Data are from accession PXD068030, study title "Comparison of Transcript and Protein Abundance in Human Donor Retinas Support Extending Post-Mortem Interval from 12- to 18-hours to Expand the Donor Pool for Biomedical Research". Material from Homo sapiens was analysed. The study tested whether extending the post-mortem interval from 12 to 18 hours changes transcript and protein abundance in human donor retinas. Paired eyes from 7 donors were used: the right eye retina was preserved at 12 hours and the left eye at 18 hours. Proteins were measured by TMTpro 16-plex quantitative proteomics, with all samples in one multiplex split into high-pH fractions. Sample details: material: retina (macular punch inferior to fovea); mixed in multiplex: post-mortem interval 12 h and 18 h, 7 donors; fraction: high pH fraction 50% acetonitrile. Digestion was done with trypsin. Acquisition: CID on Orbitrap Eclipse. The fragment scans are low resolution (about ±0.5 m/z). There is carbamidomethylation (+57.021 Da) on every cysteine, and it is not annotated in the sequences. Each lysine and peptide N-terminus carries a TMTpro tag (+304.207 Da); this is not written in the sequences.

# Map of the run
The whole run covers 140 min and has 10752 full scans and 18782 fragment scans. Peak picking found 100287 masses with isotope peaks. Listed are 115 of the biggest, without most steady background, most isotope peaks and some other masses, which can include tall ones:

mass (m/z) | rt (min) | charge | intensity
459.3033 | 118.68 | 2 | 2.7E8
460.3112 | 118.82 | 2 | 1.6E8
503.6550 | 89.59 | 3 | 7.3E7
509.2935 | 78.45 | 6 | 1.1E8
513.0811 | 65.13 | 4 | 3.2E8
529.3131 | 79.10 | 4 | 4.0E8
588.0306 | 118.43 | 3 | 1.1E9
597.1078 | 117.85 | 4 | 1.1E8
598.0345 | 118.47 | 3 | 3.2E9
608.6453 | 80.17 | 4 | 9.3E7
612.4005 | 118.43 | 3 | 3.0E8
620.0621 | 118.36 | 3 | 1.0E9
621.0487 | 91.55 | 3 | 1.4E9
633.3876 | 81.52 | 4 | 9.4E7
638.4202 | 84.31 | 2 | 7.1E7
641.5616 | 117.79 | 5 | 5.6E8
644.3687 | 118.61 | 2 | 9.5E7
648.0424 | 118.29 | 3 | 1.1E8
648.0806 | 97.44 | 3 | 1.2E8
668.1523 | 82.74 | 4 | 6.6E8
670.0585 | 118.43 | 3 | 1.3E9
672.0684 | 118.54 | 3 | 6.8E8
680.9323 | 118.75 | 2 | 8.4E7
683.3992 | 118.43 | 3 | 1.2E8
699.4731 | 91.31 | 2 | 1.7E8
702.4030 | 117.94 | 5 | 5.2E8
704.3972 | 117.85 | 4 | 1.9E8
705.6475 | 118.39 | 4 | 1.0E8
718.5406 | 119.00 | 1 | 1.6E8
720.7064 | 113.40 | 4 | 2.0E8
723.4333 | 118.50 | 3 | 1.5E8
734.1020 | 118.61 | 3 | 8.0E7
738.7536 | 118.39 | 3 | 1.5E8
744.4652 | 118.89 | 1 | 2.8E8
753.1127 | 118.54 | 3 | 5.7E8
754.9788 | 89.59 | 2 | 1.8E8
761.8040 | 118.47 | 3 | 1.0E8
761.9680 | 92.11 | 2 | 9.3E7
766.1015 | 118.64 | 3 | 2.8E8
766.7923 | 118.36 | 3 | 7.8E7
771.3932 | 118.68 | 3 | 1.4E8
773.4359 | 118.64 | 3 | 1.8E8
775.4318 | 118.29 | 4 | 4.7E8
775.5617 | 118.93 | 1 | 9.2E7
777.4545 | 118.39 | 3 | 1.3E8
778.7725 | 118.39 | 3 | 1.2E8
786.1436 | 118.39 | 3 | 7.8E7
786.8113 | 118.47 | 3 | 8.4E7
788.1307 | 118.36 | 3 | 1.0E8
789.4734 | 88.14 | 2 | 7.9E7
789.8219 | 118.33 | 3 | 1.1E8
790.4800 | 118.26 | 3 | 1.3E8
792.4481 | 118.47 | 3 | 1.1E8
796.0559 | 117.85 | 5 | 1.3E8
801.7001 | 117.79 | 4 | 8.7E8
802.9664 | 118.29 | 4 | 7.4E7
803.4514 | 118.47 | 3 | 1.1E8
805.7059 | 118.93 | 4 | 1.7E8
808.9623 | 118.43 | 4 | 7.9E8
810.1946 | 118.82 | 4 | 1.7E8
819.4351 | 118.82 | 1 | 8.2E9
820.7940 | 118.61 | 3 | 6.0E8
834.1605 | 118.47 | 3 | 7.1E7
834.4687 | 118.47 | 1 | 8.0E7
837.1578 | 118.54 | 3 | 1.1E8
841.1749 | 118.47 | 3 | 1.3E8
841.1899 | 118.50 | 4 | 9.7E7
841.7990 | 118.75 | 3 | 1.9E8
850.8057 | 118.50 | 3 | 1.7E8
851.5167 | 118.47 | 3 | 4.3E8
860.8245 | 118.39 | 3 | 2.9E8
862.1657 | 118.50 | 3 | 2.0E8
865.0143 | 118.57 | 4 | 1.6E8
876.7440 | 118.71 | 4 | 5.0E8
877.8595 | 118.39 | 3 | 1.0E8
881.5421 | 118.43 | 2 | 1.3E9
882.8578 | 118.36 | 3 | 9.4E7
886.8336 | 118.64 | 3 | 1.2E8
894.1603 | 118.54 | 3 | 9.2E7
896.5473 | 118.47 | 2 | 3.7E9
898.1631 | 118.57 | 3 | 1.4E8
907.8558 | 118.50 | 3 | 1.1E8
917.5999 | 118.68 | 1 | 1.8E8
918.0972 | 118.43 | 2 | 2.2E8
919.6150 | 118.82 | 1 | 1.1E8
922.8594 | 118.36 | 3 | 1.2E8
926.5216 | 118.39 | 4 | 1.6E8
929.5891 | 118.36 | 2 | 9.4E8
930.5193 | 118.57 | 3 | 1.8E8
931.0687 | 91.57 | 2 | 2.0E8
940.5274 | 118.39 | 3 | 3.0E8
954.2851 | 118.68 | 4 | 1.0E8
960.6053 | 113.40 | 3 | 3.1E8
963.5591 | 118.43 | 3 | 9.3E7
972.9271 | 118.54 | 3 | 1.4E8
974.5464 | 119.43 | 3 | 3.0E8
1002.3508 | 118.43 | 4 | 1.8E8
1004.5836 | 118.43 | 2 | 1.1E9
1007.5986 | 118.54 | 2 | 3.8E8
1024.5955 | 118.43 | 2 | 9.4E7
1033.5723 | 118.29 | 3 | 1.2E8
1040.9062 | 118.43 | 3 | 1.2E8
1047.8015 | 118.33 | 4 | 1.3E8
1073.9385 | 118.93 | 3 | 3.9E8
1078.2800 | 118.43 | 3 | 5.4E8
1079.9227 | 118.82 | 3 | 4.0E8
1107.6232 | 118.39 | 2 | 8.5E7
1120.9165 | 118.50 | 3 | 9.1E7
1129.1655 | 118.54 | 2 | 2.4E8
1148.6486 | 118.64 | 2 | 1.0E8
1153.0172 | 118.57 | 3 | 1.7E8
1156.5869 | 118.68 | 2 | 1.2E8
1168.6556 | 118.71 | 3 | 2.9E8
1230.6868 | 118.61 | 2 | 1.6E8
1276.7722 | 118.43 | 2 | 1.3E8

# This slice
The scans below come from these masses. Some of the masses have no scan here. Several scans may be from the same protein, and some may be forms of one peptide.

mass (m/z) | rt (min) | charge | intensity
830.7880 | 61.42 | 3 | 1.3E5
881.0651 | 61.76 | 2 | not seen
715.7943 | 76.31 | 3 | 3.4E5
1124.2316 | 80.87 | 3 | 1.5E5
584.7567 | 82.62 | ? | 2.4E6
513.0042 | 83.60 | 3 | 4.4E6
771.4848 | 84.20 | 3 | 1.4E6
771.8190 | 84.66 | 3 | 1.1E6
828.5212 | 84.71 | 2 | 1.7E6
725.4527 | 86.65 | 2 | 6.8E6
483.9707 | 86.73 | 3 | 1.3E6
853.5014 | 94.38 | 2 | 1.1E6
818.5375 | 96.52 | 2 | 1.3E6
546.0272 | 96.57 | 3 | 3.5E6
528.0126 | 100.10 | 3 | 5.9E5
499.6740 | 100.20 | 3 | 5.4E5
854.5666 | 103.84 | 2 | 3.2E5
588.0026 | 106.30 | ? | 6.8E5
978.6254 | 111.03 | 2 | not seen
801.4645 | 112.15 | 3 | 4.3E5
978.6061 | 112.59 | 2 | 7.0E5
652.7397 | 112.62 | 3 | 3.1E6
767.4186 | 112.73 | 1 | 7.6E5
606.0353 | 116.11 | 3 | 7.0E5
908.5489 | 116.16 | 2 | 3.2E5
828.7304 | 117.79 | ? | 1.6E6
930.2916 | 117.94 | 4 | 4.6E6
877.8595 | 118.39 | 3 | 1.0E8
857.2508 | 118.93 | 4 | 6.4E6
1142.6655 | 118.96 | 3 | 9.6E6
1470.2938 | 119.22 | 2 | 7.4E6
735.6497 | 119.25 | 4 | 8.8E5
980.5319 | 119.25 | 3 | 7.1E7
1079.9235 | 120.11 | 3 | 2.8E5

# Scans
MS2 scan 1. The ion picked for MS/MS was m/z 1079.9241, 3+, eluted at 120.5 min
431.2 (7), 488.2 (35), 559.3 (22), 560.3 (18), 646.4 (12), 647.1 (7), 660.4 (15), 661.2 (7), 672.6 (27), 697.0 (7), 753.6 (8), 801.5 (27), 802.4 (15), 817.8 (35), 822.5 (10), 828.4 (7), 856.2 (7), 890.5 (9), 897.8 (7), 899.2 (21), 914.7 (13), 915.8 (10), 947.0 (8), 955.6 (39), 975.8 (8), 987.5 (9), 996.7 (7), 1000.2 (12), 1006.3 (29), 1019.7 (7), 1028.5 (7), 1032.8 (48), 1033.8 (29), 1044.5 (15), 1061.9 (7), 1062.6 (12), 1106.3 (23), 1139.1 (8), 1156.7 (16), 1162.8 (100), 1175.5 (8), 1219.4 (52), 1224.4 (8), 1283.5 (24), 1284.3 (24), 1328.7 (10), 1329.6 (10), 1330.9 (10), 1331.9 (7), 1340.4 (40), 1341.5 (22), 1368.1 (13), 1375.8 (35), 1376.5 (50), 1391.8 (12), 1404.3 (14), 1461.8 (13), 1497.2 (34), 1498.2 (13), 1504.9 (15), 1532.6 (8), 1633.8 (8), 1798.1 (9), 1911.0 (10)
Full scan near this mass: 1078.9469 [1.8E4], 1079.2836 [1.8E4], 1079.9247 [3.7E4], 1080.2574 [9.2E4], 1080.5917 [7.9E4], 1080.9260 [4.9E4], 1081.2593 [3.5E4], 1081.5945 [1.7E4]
Match: VGAGAPVYMAAVLEYLTAEILELAGNAAR
Confidence in the match: firm
Protein: Histone H2A type 2-A (H2AC18, Q6FI13) (or a close relative)
Fragment ions:
1162.8 b20^2+
1219.4 b21^2+
1032.8 b18-H2O^2+
1340.4 b23^2+
955.6 b16^2+
488.2 y5
817.8 b14^2+
1375.8 b24^2+
1497.2 b27^2+
1006.3 b17^2+
672.6 y7
801.5 y8
1283.5 b22^2+
1106.3 b19^2+
559.3 y6
899.2 b15^2+
1156.7 y11
1044.5 y20^2+
802.4 y8 isotope
660.4 b5
1504.9 b13
1404.3 b25^2+
914.7 y9
1391.8 b12
1000.2 y19-H2O^2+
1329.6 y13 isotope
915.8 y9 isotope
1328.7 y13
890.5 b15-H2O^2+ or b15-NH3^2+
1633.8 b14
1532.6 b28^2+
647.1 b11^2+
431.2 y4
1019.7 b8

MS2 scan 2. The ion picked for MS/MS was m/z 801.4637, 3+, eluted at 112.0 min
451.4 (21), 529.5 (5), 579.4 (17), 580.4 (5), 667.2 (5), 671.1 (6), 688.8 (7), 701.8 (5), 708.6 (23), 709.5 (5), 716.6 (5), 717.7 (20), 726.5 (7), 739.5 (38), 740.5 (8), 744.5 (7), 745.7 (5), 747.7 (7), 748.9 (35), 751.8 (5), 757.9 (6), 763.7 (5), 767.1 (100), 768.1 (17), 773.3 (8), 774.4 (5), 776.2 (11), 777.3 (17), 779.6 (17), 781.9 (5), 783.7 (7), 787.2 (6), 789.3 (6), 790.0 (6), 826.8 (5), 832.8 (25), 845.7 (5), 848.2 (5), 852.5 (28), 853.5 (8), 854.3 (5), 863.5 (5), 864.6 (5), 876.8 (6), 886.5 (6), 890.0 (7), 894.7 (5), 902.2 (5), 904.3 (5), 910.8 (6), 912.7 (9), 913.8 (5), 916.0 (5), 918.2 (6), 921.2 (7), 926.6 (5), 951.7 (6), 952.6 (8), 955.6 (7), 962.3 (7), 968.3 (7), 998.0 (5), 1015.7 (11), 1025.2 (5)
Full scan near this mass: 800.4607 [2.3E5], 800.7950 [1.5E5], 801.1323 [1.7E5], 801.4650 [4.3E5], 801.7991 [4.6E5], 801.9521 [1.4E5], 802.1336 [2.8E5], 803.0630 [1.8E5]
Match: WLLQGIFSTTVLCQK
Confidence in the match: firm
Protein: Large neutral amino acids transporter small subunit 1 (SLC7A5, Q01650)
Fragment ions:
767.1 b11-H2O^2+
739.5 y3
852.5 y4
832.8 b12^2+
451.4 y1
717.7 b10-H2O^2+ or b3
779.6 y11^2+
579.4 y2
1015.7 b6
776.2 b11^2+
912.7 b13^2+
740.5 y3 isotope
853.5 y4 isotope
580.4 y2 isotope
845.7 b4

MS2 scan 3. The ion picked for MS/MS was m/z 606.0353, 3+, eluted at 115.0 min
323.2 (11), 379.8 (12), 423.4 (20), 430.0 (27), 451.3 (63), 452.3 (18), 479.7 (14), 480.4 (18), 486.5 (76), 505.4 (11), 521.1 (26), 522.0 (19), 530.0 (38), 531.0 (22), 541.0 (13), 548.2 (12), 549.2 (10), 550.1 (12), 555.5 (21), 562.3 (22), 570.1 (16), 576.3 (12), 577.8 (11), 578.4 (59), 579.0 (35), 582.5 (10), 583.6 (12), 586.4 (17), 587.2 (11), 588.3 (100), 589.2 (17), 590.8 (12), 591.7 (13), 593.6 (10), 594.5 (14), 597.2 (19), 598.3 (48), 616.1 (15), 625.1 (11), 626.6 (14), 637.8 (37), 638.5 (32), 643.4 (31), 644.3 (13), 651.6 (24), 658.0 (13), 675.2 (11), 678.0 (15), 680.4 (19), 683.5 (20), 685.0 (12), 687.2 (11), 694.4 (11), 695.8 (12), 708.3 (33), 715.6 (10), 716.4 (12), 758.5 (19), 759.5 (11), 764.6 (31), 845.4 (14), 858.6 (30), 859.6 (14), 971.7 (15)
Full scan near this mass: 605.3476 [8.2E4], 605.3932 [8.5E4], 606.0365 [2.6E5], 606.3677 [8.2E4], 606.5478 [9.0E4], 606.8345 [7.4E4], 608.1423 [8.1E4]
Match: ILDLVISCFK
Confidence in the match: firm
Protein: Histidine--tRNA ligase, mitochondrial (HARS2, P49590)
Fragment ions:
486.5 b6^2+
451.3 y1
598.3 y2
530.0 b7^2+
643.4 y8^2+
858.6 b5
430.0 b5^2+
683.5 b9^2+
758.5 y3
452.3 y1 isotope
971.7 b6
479.7 y5^2+
845.4 y4
859.6 b5 isotope

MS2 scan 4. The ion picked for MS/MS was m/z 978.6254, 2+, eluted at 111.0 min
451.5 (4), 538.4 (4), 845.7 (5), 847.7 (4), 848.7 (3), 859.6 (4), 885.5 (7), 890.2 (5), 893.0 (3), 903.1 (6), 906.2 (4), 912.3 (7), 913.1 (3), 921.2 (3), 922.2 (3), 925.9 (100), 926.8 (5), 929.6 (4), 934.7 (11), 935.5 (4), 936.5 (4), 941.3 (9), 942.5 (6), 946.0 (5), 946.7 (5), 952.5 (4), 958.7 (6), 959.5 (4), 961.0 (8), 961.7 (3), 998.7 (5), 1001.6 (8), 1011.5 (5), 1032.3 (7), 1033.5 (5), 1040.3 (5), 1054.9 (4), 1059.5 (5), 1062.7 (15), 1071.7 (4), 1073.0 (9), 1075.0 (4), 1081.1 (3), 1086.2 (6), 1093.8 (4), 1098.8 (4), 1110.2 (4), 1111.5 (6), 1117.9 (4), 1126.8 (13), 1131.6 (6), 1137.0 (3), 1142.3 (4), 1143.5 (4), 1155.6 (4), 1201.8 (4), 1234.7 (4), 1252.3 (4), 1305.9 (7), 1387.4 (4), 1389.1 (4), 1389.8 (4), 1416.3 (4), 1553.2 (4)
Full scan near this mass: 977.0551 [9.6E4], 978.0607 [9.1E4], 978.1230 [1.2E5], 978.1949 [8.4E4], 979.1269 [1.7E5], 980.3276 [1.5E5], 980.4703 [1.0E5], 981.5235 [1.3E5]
Match: VLGTGLILYALSK
Confidence in the match: good
Protein: ATP synthase peripheral stalk subunit b, mitochondrial (ATP5PB, P24539)
Fragment ions:
1305.9 b10
885.5 y5
958.7 b7
845.7 b6
998.7 y6
538.4 y2
959.5 b7 isotope
1071.7 b8
1234.7 b9
1093.8 y7-H2O
451.5 y1
1553.2 y12

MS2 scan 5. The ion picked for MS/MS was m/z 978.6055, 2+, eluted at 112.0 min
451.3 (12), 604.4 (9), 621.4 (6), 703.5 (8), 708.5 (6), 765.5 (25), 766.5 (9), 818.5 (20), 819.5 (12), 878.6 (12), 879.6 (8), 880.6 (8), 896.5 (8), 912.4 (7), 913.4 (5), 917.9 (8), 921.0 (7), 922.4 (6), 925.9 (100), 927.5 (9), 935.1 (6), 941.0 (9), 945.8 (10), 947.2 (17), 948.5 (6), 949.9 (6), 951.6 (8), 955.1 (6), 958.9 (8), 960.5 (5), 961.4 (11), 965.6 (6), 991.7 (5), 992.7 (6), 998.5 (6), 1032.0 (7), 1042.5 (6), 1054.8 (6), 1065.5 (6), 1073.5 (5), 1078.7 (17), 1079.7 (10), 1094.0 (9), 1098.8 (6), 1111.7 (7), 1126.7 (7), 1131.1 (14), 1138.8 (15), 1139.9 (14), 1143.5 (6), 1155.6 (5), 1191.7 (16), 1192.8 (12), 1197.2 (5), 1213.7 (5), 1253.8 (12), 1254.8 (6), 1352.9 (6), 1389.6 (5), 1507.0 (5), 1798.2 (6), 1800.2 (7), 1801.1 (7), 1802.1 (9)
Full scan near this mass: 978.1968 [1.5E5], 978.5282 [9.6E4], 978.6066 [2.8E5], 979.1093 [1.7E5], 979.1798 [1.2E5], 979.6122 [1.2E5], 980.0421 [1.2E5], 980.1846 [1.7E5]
Match: SVLVDFLIGSGLK
Confidence in the match: firm
Protein: Inositol-3-phosphate synthase 1 (ISYNA1, Q9NPH2)
Fragment ions:
765.5 y5
818.5 b5
1078.7 b7
1191.7 b8
1138.8 y8
1139.9 y8 isotope
1192.8 b8 isotope
451.3 y1
878.6 y6
1253.8 y9
819.5 b5 isotope
1079.7 b7 isotope
604.4 b3
766.5 y5 isotope
703.5 b4
879.6 y6 isotope
1352.9 y10
965.6 b6
621.4 y3
1254.8 y9 isotope
708.5 y4
991.7 y7

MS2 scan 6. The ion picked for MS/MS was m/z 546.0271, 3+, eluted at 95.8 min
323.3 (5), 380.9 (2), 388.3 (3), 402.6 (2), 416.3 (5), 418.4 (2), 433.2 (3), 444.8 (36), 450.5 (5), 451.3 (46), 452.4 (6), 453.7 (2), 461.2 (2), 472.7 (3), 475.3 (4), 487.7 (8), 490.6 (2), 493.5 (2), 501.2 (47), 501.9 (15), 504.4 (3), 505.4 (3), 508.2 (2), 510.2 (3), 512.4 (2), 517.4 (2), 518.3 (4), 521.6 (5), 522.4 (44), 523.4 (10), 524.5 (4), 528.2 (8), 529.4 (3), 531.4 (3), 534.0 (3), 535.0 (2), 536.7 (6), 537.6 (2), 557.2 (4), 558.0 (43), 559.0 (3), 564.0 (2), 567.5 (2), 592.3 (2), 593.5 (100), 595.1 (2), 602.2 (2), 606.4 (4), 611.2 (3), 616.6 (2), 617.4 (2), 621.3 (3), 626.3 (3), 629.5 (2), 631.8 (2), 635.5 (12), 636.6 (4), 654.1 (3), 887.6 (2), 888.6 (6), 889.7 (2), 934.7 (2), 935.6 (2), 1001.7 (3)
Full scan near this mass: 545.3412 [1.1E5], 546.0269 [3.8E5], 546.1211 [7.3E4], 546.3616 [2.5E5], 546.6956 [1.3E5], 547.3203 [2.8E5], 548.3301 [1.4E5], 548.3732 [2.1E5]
Match: LASALAGLIAK
Confidence in the match: firm
Protein: Dystonin (DST, Q03001)
Fragment ions:
593.5 b10^2+
501.2 b8^2+
451.3 y1
522.4 y2
558.0 b9^2+
444.8 b7^2+
635.5 y3
523.4 y2 isotope
452.4 y1 isotope
888.6 b7
636.6 y3 isotope
1001.7 b8
889.7 b7 isotope
418.4 b1

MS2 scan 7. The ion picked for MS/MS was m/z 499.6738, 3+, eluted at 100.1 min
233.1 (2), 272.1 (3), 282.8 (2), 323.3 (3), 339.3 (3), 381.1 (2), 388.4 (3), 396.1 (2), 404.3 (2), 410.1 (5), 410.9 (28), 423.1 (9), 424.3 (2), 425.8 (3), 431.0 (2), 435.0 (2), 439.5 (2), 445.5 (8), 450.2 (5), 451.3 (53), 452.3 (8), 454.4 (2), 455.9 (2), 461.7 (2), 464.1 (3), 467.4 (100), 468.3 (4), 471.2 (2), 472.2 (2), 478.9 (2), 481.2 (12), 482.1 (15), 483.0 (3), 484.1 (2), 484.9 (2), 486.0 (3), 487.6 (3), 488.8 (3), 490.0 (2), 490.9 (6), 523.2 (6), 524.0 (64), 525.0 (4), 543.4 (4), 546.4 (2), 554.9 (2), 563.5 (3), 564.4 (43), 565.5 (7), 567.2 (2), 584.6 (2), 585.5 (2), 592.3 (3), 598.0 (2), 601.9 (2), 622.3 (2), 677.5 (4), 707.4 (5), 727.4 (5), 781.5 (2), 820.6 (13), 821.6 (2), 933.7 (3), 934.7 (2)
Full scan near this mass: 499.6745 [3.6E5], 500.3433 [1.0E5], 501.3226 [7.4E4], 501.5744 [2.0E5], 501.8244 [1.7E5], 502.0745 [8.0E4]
Match: LFAALLIK
Confidence in the match: firm
Protein: Brefeldin A-inhibited guanine nucleotide-exchange protein 1 (ARFGEF1, Q9Y6D6)
Fragment ions:
524.0 b7^2+
451.3 y1
564.4 y2
410.9 b5^2+
820.6 b5
423.1 y5-NH3^2+
452.3 y1 isotope
707.4 b4
677.5 y3
933.7 b6
821.6 b5 isotope
934.7 b6 isotope

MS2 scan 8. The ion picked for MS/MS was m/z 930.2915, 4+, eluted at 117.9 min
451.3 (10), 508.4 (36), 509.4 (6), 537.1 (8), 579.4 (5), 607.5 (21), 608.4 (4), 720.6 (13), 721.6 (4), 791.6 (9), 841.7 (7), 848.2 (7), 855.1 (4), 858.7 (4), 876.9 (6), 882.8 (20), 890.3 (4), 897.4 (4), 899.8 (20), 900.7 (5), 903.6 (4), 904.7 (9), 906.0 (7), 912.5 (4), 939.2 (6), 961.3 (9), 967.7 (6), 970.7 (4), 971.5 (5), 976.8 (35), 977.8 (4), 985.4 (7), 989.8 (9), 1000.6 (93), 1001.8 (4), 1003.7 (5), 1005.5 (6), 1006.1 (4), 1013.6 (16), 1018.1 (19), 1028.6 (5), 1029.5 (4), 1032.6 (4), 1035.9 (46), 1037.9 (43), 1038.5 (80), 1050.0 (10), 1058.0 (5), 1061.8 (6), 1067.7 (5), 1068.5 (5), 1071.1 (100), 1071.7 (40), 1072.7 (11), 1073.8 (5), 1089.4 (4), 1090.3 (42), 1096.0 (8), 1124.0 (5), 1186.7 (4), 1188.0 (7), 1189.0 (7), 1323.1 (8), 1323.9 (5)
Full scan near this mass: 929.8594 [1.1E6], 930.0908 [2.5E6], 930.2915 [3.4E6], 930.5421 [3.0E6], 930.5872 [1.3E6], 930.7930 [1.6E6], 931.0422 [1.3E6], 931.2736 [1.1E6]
Match: VMGALNTVVENLHDPDKVSSVLALVGK
Confidence in the match: firm
Protein: Cytoglobin (CYGB, Q8WWM9)
Fragment ions:
1071.1 b25^3+
1000.6 b23^3+
1037.9 b24^3+
1090.3 b26^3+
508.4 y2
976.8 b22^3+
607.5 y3
899.8 b14^2+
720.6 y4
451.3 y1
961.3 y13^2+
791.6 y5
904.7 y6
509.4 y2 isotope
1003.7 y7
855.1 y11^2+
608.4 y3 isotope
721.6 y4 isotope

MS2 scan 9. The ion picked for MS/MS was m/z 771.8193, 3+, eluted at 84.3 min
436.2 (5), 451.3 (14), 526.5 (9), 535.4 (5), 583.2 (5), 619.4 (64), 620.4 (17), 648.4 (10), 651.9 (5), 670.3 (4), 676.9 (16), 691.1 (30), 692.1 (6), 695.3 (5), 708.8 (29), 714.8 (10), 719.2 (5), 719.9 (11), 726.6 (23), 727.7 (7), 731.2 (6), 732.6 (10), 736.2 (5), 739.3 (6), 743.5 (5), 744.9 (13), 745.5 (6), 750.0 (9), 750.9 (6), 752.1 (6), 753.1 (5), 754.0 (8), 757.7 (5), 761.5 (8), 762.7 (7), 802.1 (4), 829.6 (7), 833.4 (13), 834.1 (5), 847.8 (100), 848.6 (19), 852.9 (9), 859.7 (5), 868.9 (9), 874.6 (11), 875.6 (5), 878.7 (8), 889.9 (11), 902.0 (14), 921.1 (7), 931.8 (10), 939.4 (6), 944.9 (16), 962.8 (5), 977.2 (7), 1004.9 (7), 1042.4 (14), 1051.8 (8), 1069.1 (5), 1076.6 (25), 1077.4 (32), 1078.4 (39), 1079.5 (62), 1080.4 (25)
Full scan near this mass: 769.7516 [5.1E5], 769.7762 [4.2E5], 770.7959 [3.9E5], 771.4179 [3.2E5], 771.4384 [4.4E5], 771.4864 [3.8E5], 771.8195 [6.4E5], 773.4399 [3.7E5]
Match: MVILLCNLKPAK as its M+1 isotope
Confidence in the match: firm
Protein: Aminoacyl tRNA synthase complex-interacting multifunctional protein 1 (AIMP1, Q12904)
Fragment ions:
847.8 b9^2+
619.4 y3
451.3 y1
833.4 y9^2+
719.9 y7^2+
889.9 y10^2+
874.6 b5
648.4 b3
931.8 b11^2+
526.5 y4^2+
1051.8 y4
761.5 b4
875.6 b5 isotope
535.4 b2
436.2 b1

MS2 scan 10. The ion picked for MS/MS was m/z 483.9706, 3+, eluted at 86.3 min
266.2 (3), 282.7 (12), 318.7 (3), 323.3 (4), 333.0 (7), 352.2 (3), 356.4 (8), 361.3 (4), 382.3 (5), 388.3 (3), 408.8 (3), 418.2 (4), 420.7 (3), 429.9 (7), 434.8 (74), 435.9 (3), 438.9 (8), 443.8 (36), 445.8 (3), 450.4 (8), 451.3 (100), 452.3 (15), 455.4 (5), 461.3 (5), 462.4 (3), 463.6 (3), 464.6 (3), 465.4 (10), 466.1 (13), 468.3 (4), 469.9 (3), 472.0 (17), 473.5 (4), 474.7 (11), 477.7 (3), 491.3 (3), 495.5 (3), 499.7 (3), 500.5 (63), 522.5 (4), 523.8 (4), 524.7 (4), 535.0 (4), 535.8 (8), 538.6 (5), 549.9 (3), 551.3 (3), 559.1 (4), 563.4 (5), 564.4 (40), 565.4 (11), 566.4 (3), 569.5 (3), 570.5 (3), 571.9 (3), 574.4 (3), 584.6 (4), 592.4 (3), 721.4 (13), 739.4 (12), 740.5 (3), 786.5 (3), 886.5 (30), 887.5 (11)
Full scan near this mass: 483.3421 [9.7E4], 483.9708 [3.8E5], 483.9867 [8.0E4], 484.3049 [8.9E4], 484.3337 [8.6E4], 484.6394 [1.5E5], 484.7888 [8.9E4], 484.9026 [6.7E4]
Match: LFSSFLK
Confidence in the match: good
Protein: Protein 4.1 (EPB41, P11171)
Fragment ions:
451.3 y1
500.5 b6^2+
564.4 y2
886.5 b5
452.3 y1 isotope
721.4 b4-H2O
282.7 y2^2+
739.4 b4
887.5 b5 isotope
418.2 b1
740.5 b4 isotope

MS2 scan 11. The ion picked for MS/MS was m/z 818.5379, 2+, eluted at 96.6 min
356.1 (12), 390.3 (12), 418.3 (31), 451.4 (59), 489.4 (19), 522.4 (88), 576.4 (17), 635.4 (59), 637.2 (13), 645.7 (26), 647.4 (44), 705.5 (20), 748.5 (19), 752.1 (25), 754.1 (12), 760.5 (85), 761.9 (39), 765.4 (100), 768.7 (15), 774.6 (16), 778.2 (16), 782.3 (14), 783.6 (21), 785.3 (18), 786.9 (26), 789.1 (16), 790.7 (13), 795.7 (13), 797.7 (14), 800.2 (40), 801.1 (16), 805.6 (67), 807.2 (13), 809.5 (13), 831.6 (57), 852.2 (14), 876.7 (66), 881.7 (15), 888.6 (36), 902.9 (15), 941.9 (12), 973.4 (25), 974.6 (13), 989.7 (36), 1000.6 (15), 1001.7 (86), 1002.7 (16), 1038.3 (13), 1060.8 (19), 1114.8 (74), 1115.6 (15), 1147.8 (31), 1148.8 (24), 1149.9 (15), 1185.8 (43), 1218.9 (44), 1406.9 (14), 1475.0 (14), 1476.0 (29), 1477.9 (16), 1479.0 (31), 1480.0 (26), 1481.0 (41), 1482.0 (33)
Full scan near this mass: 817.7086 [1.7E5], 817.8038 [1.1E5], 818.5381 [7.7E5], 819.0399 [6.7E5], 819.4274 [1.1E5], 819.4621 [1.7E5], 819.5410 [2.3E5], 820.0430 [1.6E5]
The same neutral mass as scan 6, in a different charge state. Shared peaks include that scan's b1, b7, b8, y1, y2 and y3.
Match: LASALAGLIAK
Confidence in the match: firm
Protein: Dystonin (DST, Q03001)
Fragment ions:
522.4 y2
1001.7 b8
760.5 b5
1114.8 b9
805.6 y5
876.7 y6
635.4 y3
451.4 y1
831.6 b6
647.4 b4
1218.9 y10
1185.8 b10
888.6 b7
989.7 y7
1147.8 y9
418.3 b1
1148.8 y9 isotope
748.5 y4
489.4 b2
1060.8 y8
576.4 b3
1002.7 b8 isotope
1115.6 b9 isotope
809.5 precursor-H2O^2+
390.3 a1

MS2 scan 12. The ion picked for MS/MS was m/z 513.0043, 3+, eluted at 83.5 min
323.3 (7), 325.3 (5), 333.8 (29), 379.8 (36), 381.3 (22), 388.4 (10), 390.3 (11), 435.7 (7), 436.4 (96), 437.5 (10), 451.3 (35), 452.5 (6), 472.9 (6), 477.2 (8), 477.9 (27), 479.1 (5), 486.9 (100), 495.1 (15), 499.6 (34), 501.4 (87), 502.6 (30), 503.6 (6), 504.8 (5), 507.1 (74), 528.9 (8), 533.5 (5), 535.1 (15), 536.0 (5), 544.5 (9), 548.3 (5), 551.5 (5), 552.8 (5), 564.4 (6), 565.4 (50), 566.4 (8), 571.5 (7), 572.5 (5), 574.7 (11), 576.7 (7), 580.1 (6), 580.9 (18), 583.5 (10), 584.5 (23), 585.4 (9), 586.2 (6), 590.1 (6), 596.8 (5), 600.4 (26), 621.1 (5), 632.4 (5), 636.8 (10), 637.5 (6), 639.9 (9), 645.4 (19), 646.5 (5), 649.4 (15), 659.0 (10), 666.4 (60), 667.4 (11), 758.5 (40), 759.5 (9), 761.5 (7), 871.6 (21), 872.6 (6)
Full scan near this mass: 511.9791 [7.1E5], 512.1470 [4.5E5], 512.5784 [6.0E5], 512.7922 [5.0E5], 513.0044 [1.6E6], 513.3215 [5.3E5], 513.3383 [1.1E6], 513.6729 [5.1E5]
Match: ILNILTNK
Confidence in the match: firm
Protein: Neurobeachin (NBEA, Q8NFP9)
Fragment ions:
486.9 b6^2+
436.4 b5^2+
507.1 precursor-H2O^3+
666.4 y3
565.4 y2
758.5 b4
379.8 b4^2+
451.3 y1
333.8 y3^2+
477.9 b6-H2O^2+
381.3 y4-H2O^2+
871.6 b5
645.4 b3
649.4 y3-NH3
535.1 b7-H2O^2+
390.3 y4^2+ or a1
667.4 y3 isotope
759.5 b4 isotope
566.4 y2 isotope
761.5 y4-H2O
872.6 b5 isotope
452.5 y1 isotope
646.5 b3 isotope

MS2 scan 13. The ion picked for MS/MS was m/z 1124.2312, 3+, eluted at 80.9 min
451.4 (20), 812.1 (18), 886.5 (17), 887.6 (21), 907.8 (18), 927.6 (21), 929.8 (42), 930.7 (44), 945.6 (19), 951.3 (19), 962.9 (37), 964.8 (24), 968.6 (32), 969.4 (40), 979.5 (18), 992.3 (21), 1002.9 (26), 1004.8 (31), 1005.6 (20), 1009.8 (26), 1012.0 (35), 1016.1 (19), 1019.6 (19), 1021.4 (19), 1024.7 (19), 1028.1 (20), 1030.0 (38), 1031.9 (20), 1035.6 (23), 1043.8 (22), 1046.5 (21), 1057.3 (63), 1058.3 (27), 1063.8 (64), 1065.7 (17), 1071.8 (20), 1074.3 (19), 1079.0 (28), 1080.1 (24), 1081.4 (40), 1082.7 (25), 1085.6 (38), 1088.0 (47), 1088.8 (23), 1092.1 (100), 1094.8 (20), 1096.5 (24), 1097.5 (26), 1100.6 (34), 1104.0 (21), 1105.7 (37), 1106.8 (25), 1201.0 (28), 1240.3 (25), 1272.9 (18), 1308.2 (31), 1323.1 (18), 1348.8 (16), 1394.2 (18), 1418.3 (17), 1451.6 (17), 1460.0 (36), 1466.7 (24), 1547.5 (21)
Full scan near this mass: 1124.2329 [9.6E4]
Match: unassigned

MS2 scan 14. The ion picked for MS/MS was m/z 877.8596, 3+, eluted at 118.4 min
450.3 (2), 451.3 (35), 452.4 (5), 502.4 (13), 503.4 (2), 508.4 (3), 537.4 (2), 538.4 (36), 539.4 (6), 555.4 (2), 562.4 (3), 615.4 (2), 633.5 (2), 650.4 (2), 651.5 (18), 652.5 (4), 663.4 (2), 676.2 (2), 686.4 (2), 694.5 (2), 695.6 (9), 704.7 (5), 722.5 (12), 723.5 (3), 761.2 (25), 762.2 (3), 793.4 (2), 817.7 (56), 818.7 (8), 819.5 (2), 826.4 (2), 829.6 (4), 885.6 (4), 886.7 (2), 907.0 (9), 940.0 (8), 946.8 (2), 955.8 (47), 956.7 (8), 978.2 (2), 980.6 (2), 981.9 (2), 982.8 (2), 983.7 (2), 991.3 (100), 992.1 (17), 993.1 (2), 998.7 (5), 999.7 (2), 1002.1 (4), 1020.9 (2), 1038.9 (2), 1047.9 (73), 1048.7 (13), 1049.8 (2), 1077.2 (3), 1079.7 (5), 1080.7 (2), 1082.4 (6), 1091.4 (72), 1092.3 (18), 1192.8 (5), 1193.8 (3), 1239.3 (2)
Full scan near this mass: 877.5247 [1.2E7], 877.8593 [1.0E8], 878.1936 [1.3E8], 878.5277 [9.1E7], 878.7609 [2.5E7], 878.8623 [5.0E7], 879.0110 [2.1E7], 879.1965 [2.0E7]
Relative to scan 4, the neutral mass is about 675.32 Da heavier. The peaks in common include scan 4's y1, y2, y5 and y6.
Match: TGVTGPYVLGTGLILYALSK
Confidence in the match: firm
Protein: ATP synthase peripheral stalk subunit b, mitochondrial (ATP5PB, P24539)
Fragment ions:
991.3 b17^2+
1047.9 b18^2+
1091.4 b19^2+
817.7 b14^2+
955.8 b16^2+
538.4 y2
451.3 y1
761.2 b13^2+
651.5 y3
722.5 y4
695.6 b12-H2O^2+
539.4 y2 isotope
1192.8 b9
998.7 y6
1079.7 b8
452.4 y1 isotope
652.5 y3 isotope
885.6 y5
723.5 y4 isotope
1193.8 b9 isotope
562.4 b3
633.5 y3-H2O
999.7 y6 isotope
1080.7 b8 isotope
886.7 y5 isotope

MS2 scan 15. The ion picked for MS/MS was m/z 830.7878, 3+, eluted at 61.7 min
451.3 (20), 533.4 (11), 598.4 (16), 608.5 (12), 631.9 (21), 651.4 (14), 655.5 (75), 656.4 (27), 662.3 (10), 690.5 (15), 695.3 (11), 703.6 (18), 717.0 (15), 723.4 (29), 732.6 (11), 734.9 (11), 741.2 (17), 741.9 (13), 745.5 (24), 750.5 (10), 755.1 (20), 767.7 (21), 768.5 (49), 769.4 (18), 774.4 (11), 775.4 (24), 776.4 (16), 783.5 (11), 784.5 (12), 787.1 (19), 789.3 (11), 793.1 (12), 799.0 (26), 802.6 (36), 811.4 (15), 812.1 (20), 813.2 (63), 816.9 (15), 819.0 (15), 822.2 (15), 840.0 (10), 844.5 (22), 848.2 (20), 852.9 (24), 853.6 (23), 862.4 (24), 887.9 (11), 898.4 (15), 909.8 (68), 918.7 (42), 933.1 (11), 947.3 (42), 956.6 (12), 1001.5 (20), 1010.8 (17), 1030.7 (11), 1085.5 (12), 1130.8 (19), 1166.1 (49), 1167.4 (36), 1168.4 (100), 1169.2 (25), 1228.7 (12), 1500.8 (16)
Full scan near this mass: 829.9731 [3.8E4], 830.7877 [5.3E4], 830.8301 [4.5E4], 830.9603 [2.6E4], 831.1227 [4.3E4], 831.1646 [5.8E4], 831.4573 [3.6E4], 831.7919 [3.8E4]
Match: IRPGEQEQYESTIGFK
Confidence in the match: good
Protein: Protein 4.1 (EPB41, P11171)
Fragment ions:
655.5 y3
768.5 y4
918.7 b13^2+
947.3 b14^2+
802.6 b11-H2O^2+
656.4 y3 isotope
862.4 b12^2+
852.9 b12-H2O^2+
451.3 y1
769.4 y4 isotope
703.6 b9^2+
598.4 y2
811.4 b11^2+
1085.5 y7
956.6 y6
750.5 y4-H2O

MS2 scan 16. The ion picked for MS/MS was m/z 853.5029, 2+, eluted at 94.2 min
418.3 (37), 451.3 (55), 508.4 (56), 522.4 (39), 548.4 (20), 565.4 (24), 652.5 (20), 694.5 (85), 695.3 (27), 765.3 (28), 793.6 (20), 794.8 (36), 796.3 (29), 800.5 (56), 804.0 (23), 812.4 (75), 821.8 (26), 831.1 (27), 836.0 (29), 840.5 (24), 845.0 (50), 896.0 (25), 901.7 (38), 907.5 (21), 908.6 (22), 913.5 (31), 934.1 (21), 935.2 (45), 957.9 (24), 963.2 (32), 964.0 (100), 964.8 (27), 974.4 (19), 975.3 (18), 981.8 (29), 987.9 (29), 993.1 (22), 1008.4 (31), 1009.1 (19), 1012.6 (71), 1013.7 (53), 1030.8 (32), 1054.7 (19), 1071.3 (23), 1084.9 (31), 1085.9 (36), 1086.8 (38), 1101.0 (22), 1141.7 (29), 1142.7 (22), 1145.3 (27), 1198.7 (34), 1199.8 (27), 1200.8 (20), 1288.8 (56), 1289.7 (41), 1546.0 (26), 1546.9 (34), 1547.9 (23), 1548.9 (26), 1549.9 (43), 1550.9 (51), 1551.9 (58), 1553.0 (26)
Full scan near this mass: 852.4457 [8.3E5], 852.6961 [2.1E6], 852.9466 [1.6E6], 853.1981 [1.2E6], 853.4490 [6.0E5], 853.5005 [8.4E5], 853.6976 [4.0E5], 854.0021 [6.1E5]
Match: IFSFNVWGK
Confidence in the match: firm
Protein: B-cell receptor-associated protein 29 (BCAP29, Q9UHQ4)
Fragment ions:
694.5 y3
1012.6 b6
508.4 y2
1288.8 y8
451.3 y1
1013.7 b6 isotope
1289.7 y8 isotope
418.3 b1
1198.7 b7
913.5 b5
1141.7 y7
695.3 y3 isotope
1199.8 b7 isotope
565.4 b2
1142.7 y7 isotope
907.5 y5
652.5 b3
548.4 b2-NH3
793.6 y4
1054.7 y6

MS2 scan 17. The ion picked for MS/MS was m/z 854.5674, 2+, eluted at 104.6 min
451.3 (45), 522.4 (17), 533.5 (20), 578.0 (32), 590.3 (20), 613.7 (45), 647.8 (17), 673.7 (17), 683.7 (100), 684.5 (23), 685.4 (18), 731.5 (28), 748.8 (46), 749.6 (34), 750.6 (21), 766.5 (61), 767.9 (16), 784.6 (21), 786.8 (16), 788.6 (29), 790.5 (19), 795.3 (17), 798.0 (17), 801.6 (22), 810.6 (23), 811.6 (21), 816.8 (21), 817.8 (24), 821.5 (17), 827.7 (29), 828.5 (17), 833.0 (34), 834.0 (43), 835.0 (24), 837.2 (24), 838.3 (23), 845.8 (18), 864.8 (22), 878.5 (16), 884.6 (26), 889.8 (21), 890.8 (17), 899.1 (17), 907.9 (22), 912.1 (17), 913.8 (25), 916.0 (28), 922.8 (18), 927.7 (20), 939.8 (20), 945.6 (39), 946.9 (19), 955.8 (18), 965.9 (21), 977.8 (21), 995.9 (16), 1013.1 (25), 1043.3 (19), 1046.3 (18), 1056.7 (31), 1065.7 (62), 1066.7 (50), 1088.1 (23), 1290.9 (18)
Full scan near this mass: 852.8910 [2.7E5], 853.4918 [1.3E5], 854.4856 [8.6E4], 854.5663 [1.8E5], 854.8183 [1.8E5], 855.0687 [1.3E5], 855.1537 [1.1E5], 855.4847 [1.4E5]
Match: LVTLITQLAK
Confidence in the match: good
Protein: B-cell receptor-associated protein 29 (BCAP29, Q9UHQ4)
Fragment ions:
451.3 y1
945.6 b6
731.5 b4
977.8 y6
590.3 a3
927.7 b6-H2O
845.8 precursor-H2O^2+
1290.9 y9
522.4 y2

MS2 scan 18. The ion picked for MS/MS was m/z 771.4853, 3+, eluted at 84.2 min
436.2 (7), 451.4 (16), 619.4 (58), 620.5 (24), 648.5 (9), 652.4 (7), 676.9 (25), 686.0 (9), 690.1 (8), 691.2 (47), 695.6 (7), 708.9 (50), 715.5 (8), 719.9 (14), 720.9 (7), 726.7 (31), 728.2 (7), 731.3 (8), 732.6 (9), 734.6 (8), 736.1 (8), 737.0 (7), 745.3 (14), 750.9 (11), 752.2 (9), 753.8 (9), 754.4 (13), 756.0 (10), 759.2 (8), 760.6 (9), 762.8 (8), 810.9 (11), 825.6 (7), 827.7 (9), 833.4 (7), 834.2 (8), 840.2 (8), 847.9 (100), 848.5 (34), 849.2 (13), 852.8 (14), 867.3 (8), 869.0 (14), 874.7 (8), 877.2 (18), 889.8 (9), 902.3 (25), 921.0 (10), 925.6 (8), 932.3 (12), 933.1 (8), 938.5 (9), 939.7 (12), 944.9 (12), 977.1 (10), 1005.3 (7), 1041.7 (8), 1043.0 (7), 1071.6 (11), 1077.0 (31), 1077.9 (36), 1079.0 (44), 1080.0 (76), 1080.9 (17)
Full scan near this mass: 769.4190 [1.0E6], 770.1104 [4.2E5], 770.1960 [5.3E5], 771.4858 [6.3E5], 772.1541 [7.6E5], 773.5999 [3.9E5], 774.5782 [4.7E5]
Match: MVILLCNLKPAK
Confidence in the match: good
Protein: Aminoacyl tRNA synthase complex-interacting multifunctional protein 1 (AIMP1, Q12904)
Fragment ions:
847.9 b9^2+
619.4 y3
451.4 y1
719.9 y7^2+
889.8 y10^2+
648.5 b3
874.7 b5
833.4 y9^2+
436.2 b1

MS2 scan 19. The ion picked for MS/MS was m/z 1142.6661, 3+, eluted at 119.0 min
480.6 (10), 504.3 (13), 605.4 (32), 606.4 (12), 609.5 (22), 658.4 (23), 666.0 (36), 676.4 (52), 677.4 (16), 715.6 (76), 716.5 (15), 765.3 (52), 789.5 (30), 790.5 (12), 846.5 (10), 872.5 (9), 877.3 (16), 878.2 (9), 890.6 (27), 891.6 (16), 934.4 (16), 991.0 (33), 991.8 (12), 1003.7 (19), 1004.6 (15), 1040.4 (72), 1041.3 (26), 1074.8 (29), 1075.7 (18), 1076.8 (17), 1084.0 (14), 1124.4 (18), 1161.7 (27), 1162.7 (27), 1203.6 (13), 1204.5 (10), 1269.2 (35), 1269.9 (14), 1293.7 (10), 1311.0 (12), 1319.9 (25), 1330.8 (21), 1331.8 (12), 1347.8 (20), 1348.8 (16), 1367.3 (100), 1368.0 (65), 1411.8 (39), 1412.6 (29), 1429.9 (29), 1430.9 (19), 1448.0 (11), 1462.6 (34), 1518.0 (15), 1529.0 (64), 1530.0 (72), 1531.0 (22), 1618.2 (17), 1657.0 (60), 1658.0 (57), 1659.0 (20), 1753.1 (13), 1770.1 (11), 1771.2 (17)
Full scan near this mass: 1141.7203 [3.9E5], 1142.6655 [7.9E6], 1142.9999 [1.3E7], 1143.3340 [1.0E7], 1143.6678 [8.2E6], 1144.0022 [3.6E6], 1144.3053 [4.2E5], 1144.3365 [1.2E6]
Match: GGISNILEELVVQPLLVSVSALTLATETVR
Confidence in the match: firm
Protein: T-complex protein 1 subunit delta (CCT4, P50991)
Fragment ions:
715.6 b11^2+
1040.4 b17^2+
1530.0 b12 isotope
1529.0 b12
1657.0 b13
1658.0 b13 isotope
765.3 b12^2+
676.4 y6
1411.8 b25^2+ or b11-H2O
666.0 b10^2+
1269.2 b22^2+
991.0 b16^2+
605.4 y5
789.5 y7
1429.9 b11
1074.8 y10
1161.7 y11
890.6 y8
658.4 y6-H2O
1330.8 b10
1347.8 y13
1430.9 b11 isotope
1003.7 y9
1124.4 b19-H2O^2+
1075.7 y10 isotope
891.6 y8 isotope
1348.8 y13 isotope
677.4 y6 isotope
934.4 b15^2+
1004.6 y9 isotope
1084.0 b18^2+
504.3 y4
1753.1 y17-NH3
790.5 y7 isotope
606.4 y5 isotope
1331.8 b10 isotope
1770.1 y17
1448.0 y27^2+
846.5 b6
872.5 y8-H2O

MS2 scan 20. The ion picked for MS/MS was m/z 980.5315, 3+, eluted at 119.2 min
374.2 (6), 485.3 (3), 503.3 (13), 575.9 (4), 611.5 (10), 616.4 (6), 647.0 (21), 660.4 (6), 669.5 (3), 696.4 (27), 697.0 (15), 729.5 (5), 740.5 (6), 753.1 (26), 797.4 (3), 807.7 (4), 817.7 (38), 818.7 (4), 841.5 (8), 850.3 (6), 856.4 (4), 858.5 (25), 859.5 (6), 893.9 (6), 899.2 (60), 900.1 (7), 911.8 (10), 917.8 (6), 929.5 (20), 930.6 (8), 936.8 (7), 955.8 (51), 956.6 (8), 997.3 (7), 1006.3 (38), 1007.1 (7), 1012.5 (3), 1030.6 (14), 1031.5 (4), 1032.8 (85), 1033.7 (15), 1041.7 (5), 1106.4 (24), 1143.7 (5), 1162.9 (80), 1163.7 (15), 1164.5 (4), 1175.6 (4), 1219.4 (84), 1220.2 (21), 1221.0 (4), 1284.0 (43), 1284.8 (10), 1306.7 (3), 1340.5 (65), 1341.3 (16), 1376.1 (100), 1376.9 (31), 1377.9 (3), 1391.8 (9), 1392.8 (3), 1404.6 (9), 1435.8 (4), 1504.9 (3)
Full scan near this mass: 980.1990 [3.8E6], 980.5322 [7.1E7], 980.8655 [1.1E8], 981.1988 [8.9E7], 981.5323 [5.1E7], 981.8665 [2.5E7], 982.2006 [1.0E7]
Relative to scan 1, this peptide measures about 298.18 Da lighter. Recurring here: scan 1's b17^2+, b19^2+, b20^2+, b21^2+, b22^2+, b23^2+, b24^2+ and b25^2+. Shifted by that mass: that scan's y7 to 374.2 (y4 here), y8 to 503.3 (y5 here), y9 to 616.4 (y6 here), y11 to 858.5 (y8 here), y13 to 1030.6 (y10 here).
Match: VGAGAPVYMAAVLEYLTAEILELAGN
Confidence in the match: good
Protein: Histone H2A type 2-A (H2AC18, Q6FI13) (or a close relative)
Fragment ions:
1376.1 b24^2+
1032.8 b18-H2O^2+
1219.4 b21^2+
1162.9 b20^2+
1340.5 b23^2+
899.2 b15^2+
955.8 b16^2+
1284.0 b22^2+
817.7 b14^2+
1006.3 b17^2+
696.4 b12^2+
753.1 b13^2+
858.5 y8
1106.4 b19^2+
647.0 b11^2+
929.5 y9
1030.6 y10
503.3 y5
611.5 b10^2+
1404.6 b25^2+
1391.8 b12
930.6 y9 isotope
841.5 y8-NH3
997.3 b17-H2O^2+
374.2 y4
859.5 y8 isotope
616.4 y6
660.4 b5
729.5 y7
1041.7 b18^2+
1143.7 y11
1031.5 y10 isotope
1435.8 y13
856.4 b7
1012.5 y10-H2O
1504.9 b13
1306.7 y12
485.3 y5-H2O
1392.8 b12 isotope

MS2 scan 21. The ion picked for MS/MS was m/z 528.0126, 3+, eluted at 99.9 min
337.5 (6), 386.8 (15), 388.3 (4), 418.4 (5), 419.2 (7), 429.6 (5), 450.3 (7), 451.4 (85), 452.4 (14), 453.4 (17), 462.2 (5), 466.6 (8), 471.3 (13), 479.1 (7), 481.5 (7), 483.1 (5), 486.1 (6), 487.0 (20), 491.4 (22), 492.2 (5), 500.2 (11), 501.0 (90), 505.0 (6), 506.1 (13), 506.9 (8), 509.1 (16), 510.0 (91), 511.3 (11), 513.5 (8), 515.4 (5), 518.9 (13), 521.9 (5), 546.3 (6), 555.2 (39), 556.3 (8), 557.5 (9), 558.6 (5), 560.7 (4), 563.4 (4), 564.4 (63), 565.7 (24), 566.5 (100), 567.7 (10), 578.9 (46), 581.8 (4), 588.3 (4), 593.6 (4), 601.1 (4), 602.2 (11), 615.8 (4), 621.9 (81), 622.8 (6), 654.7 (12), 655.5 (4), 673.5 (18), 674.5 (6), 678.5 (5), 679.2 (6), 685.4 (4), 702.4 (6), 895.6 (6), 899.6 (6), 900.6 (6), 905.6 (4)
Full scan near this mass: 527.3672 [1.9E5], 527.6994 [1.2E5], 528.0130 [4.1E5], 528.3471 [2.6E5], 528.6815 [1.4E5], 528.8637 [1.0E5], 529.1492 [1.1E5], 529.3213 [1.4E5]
Match: M(ox)LNIILIK
Confidence in the match: good
Protein: Isoform 4 of WD repeat and SOCS box-containing protein 1 (WSB1, Q9Y6I7-4)
Fragment ions:
451.4 y1
564.4 y2
453.4 b5^2+
557.5 b7-H2O^2+ or y7-NH3^2+
905.6 b5

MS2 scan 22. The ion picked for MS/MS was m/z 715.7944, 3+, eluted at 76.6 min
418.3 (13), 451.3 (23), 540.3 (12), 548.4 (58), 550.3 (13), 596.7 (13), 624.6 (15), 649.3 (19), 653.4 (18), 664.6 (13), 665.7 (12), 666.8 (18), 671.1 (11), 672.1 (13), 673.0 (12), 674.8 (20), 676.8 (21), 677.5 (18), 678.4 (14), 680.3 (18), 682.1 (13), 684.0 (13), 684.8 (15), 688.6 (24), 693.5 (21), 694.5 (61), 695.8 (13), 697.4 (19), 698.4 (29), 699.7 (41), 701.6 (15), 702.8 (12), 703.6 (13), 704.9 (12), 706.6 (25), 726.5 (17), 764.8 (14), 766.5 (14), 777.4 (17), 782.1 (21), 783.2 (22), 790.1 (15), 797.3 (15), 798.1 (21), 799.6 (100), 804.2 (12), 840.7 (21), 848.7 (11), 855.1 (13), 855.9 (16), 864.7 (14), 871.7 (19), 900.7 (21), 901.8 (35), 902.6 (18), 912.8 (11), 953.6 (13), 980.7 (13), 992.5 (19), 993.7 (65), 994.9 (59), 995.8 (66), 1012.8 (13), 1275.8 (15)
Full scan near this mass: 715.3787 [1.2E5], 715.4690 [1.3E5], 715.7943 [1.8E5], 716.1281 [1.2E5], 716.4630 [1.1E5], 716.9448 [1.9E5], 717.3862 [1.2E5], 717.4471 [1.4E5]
Match: VYCIILVKPK
Confidence in the match: firm
Protein: C1GALT1-specific chaperone 1 (C1GALT1C1, Q96EU7)
Fragment ions:
799.6 b8^2+
548.4 y2
451.3 y1
871.7 y9^2+
653.4 y6^2+
790.1 y8^2+
980.7 y3
953.6 b5

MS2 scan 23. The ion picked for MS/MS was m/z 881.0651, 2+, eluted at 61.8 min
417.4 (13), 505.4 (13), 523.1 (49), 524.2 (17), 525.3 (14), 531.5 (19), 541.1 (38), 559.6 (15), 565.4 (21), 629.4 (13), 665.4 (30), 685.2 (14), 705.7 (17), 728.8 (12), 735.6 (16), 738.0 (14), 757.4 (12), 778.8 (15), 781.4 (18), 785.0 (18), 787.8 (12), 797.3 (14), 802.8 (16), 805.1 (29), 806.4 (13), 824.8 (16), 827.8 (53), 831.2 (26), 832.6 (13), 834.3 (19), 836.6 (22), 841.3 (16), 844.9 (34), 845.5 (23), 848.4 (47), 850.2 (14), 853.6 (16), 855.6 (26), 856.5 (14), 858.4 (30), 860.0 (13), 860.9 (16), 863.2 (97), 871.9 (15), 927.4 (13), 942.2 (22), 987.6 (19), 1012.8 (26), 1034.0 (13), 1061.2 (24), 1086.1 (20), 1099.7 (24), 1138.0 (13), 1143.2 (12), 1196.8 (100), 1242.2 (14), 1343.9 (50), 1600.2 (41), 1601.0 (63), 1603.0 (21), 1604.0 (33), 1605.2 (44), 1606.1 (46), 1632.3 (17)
Match: LFGAKAGGK
Confidence in the match: good
Protein: Neuron navigator 3 (NAV3, Q8IVL0)
Fragment ions:
1196.8 y7
1343.9 y8
565.4 y3 or b2
871.9 precursor-H2O^2+

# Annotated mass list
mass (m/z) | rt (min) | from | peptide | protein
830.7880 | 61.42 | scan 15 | IRPGEQEQYESTIGFK | EPB41
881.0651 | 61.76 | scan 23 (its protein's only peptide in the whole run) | LFGAKAGGK | NAV3 (rests on one peptide)
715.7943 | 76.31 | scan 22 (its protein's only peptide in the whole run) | VYCIILVKPK | C1GALT1C1 (rests on one peptide)
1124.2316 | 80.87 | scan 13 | unknown | -
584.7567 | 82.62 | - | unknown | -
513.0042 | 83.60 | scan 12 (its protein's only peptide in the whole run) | ILNILTNK | NBEA (rests on one peptide)
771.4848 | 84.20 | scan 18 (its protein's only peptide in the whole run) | MVILLCNLKPAK | AIMP1 (rests on one peptide)
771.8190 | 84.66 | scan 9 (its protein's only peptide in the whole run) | MVILLCNLKPAK as its M+1 isotope | AIMP1 (rests on one peptide)
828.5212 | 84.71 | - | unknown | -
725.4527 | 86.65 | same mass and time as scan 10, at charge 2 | LFSSFLK | EPB41
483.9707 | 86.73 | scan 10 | LFSSFLK | EPB41
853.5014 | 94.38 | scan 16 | IFSFNVWGK | BCAP29
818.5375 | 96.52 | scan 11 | LASALAGLIAK | DST
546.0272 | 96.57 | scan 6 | LASALAGLIAK | DST
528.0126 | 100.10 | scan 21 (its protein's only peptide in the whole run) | M(ox)LNIILIK | WSB1 (rests on one peptide)
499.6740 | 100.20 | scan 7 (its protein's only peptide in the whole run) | LFAALLIK | ARFGEF1 (rests on one peptide)
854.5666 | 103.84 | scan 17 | LVTLITQLAK | BCAP29
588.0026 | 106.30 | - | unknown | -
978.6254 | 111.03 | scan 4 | VLGTGLILYALSK | ATP5PB
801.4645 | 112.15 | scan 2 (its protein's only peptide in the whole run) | WLLQGIFSTTVLCQK | SLC7A5 (rests on one peptide)
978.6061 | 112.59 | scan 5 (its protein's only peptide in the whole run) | SVLVDFLIGSGLK | ISYNA1 (rests on one peptide)
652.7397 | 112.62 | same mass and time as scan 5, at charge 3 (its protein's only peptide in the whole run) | SVLVDFLIGSGLK | ISYNA1 (rests on one peptide)
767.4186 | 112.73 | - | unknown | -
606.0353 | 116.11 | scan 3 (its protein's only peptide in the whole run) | ILDLVISCFK | HARS2 (rests on one peptide)
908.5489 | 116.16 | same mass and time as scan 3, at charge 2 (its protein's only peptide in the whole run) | ILDLVISCFK | HARS2 (rests on one peptide)
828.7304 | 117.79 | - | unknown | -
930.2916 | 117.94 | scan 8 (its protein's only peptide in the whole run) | VMGALNTVVENLHDPDKVSSVLALVGK | CYGB (rests on one peptide)
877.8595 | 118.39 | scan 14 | TGVTGPYVLGTGLILYALSK | ATP5PB
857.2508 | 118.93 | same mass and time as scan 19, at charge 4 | GGISNILEELVVQPLLVSVSALTLATETVR | CCT4
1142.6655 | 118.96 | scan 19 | GGISNILEELVVQPLLVSVSALTLATETVR | CCT4
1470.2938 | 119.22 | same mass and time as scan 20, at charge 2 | VGAGAPVYMAAVLEYLTAEILELAGN | H2AC18 (or a close relative)
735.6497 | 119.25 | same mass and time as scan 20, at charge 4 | VGAGAPVYMAAVLEYLTAEILELAGN | H2AC18 (or a close relative)
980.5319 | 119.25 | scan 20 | VGAGAPVYMAAVLEYLTAEILELAGN | H2AC18 (or a close relative)
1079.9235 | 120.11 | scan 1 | VGAGAPVYMAAVLEYLTAEILELAGNAAR | H2AC18 (or a close relative)

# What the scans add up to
- Scans 1 and 20: 2 peptides of Histone H2A type 2-A (H2AC18, Q6FI13). These scans cover residues 44-72 of its 130 residues. Each could also come from a close relative.
- Scans 4 and 14: 2 peptides of ATP synthase peripheral stalk subunit b, mitochondrial (ATP5PB, P24539). These scans cover residues 71-90 of its 256 residues.
- Scans 10 and 15: 2 peptides of Protein 4.1 (EPB41, P11171). These scans cover residues 82-88 and 451-466 of its 864 residues.
- Scans 16 and 17: 2 peptides of B-cell receptor-associated protein 29 (BCAP29, Q9UHQ4). These scans cover residues 35-43 and 120-129 of its 241 residues.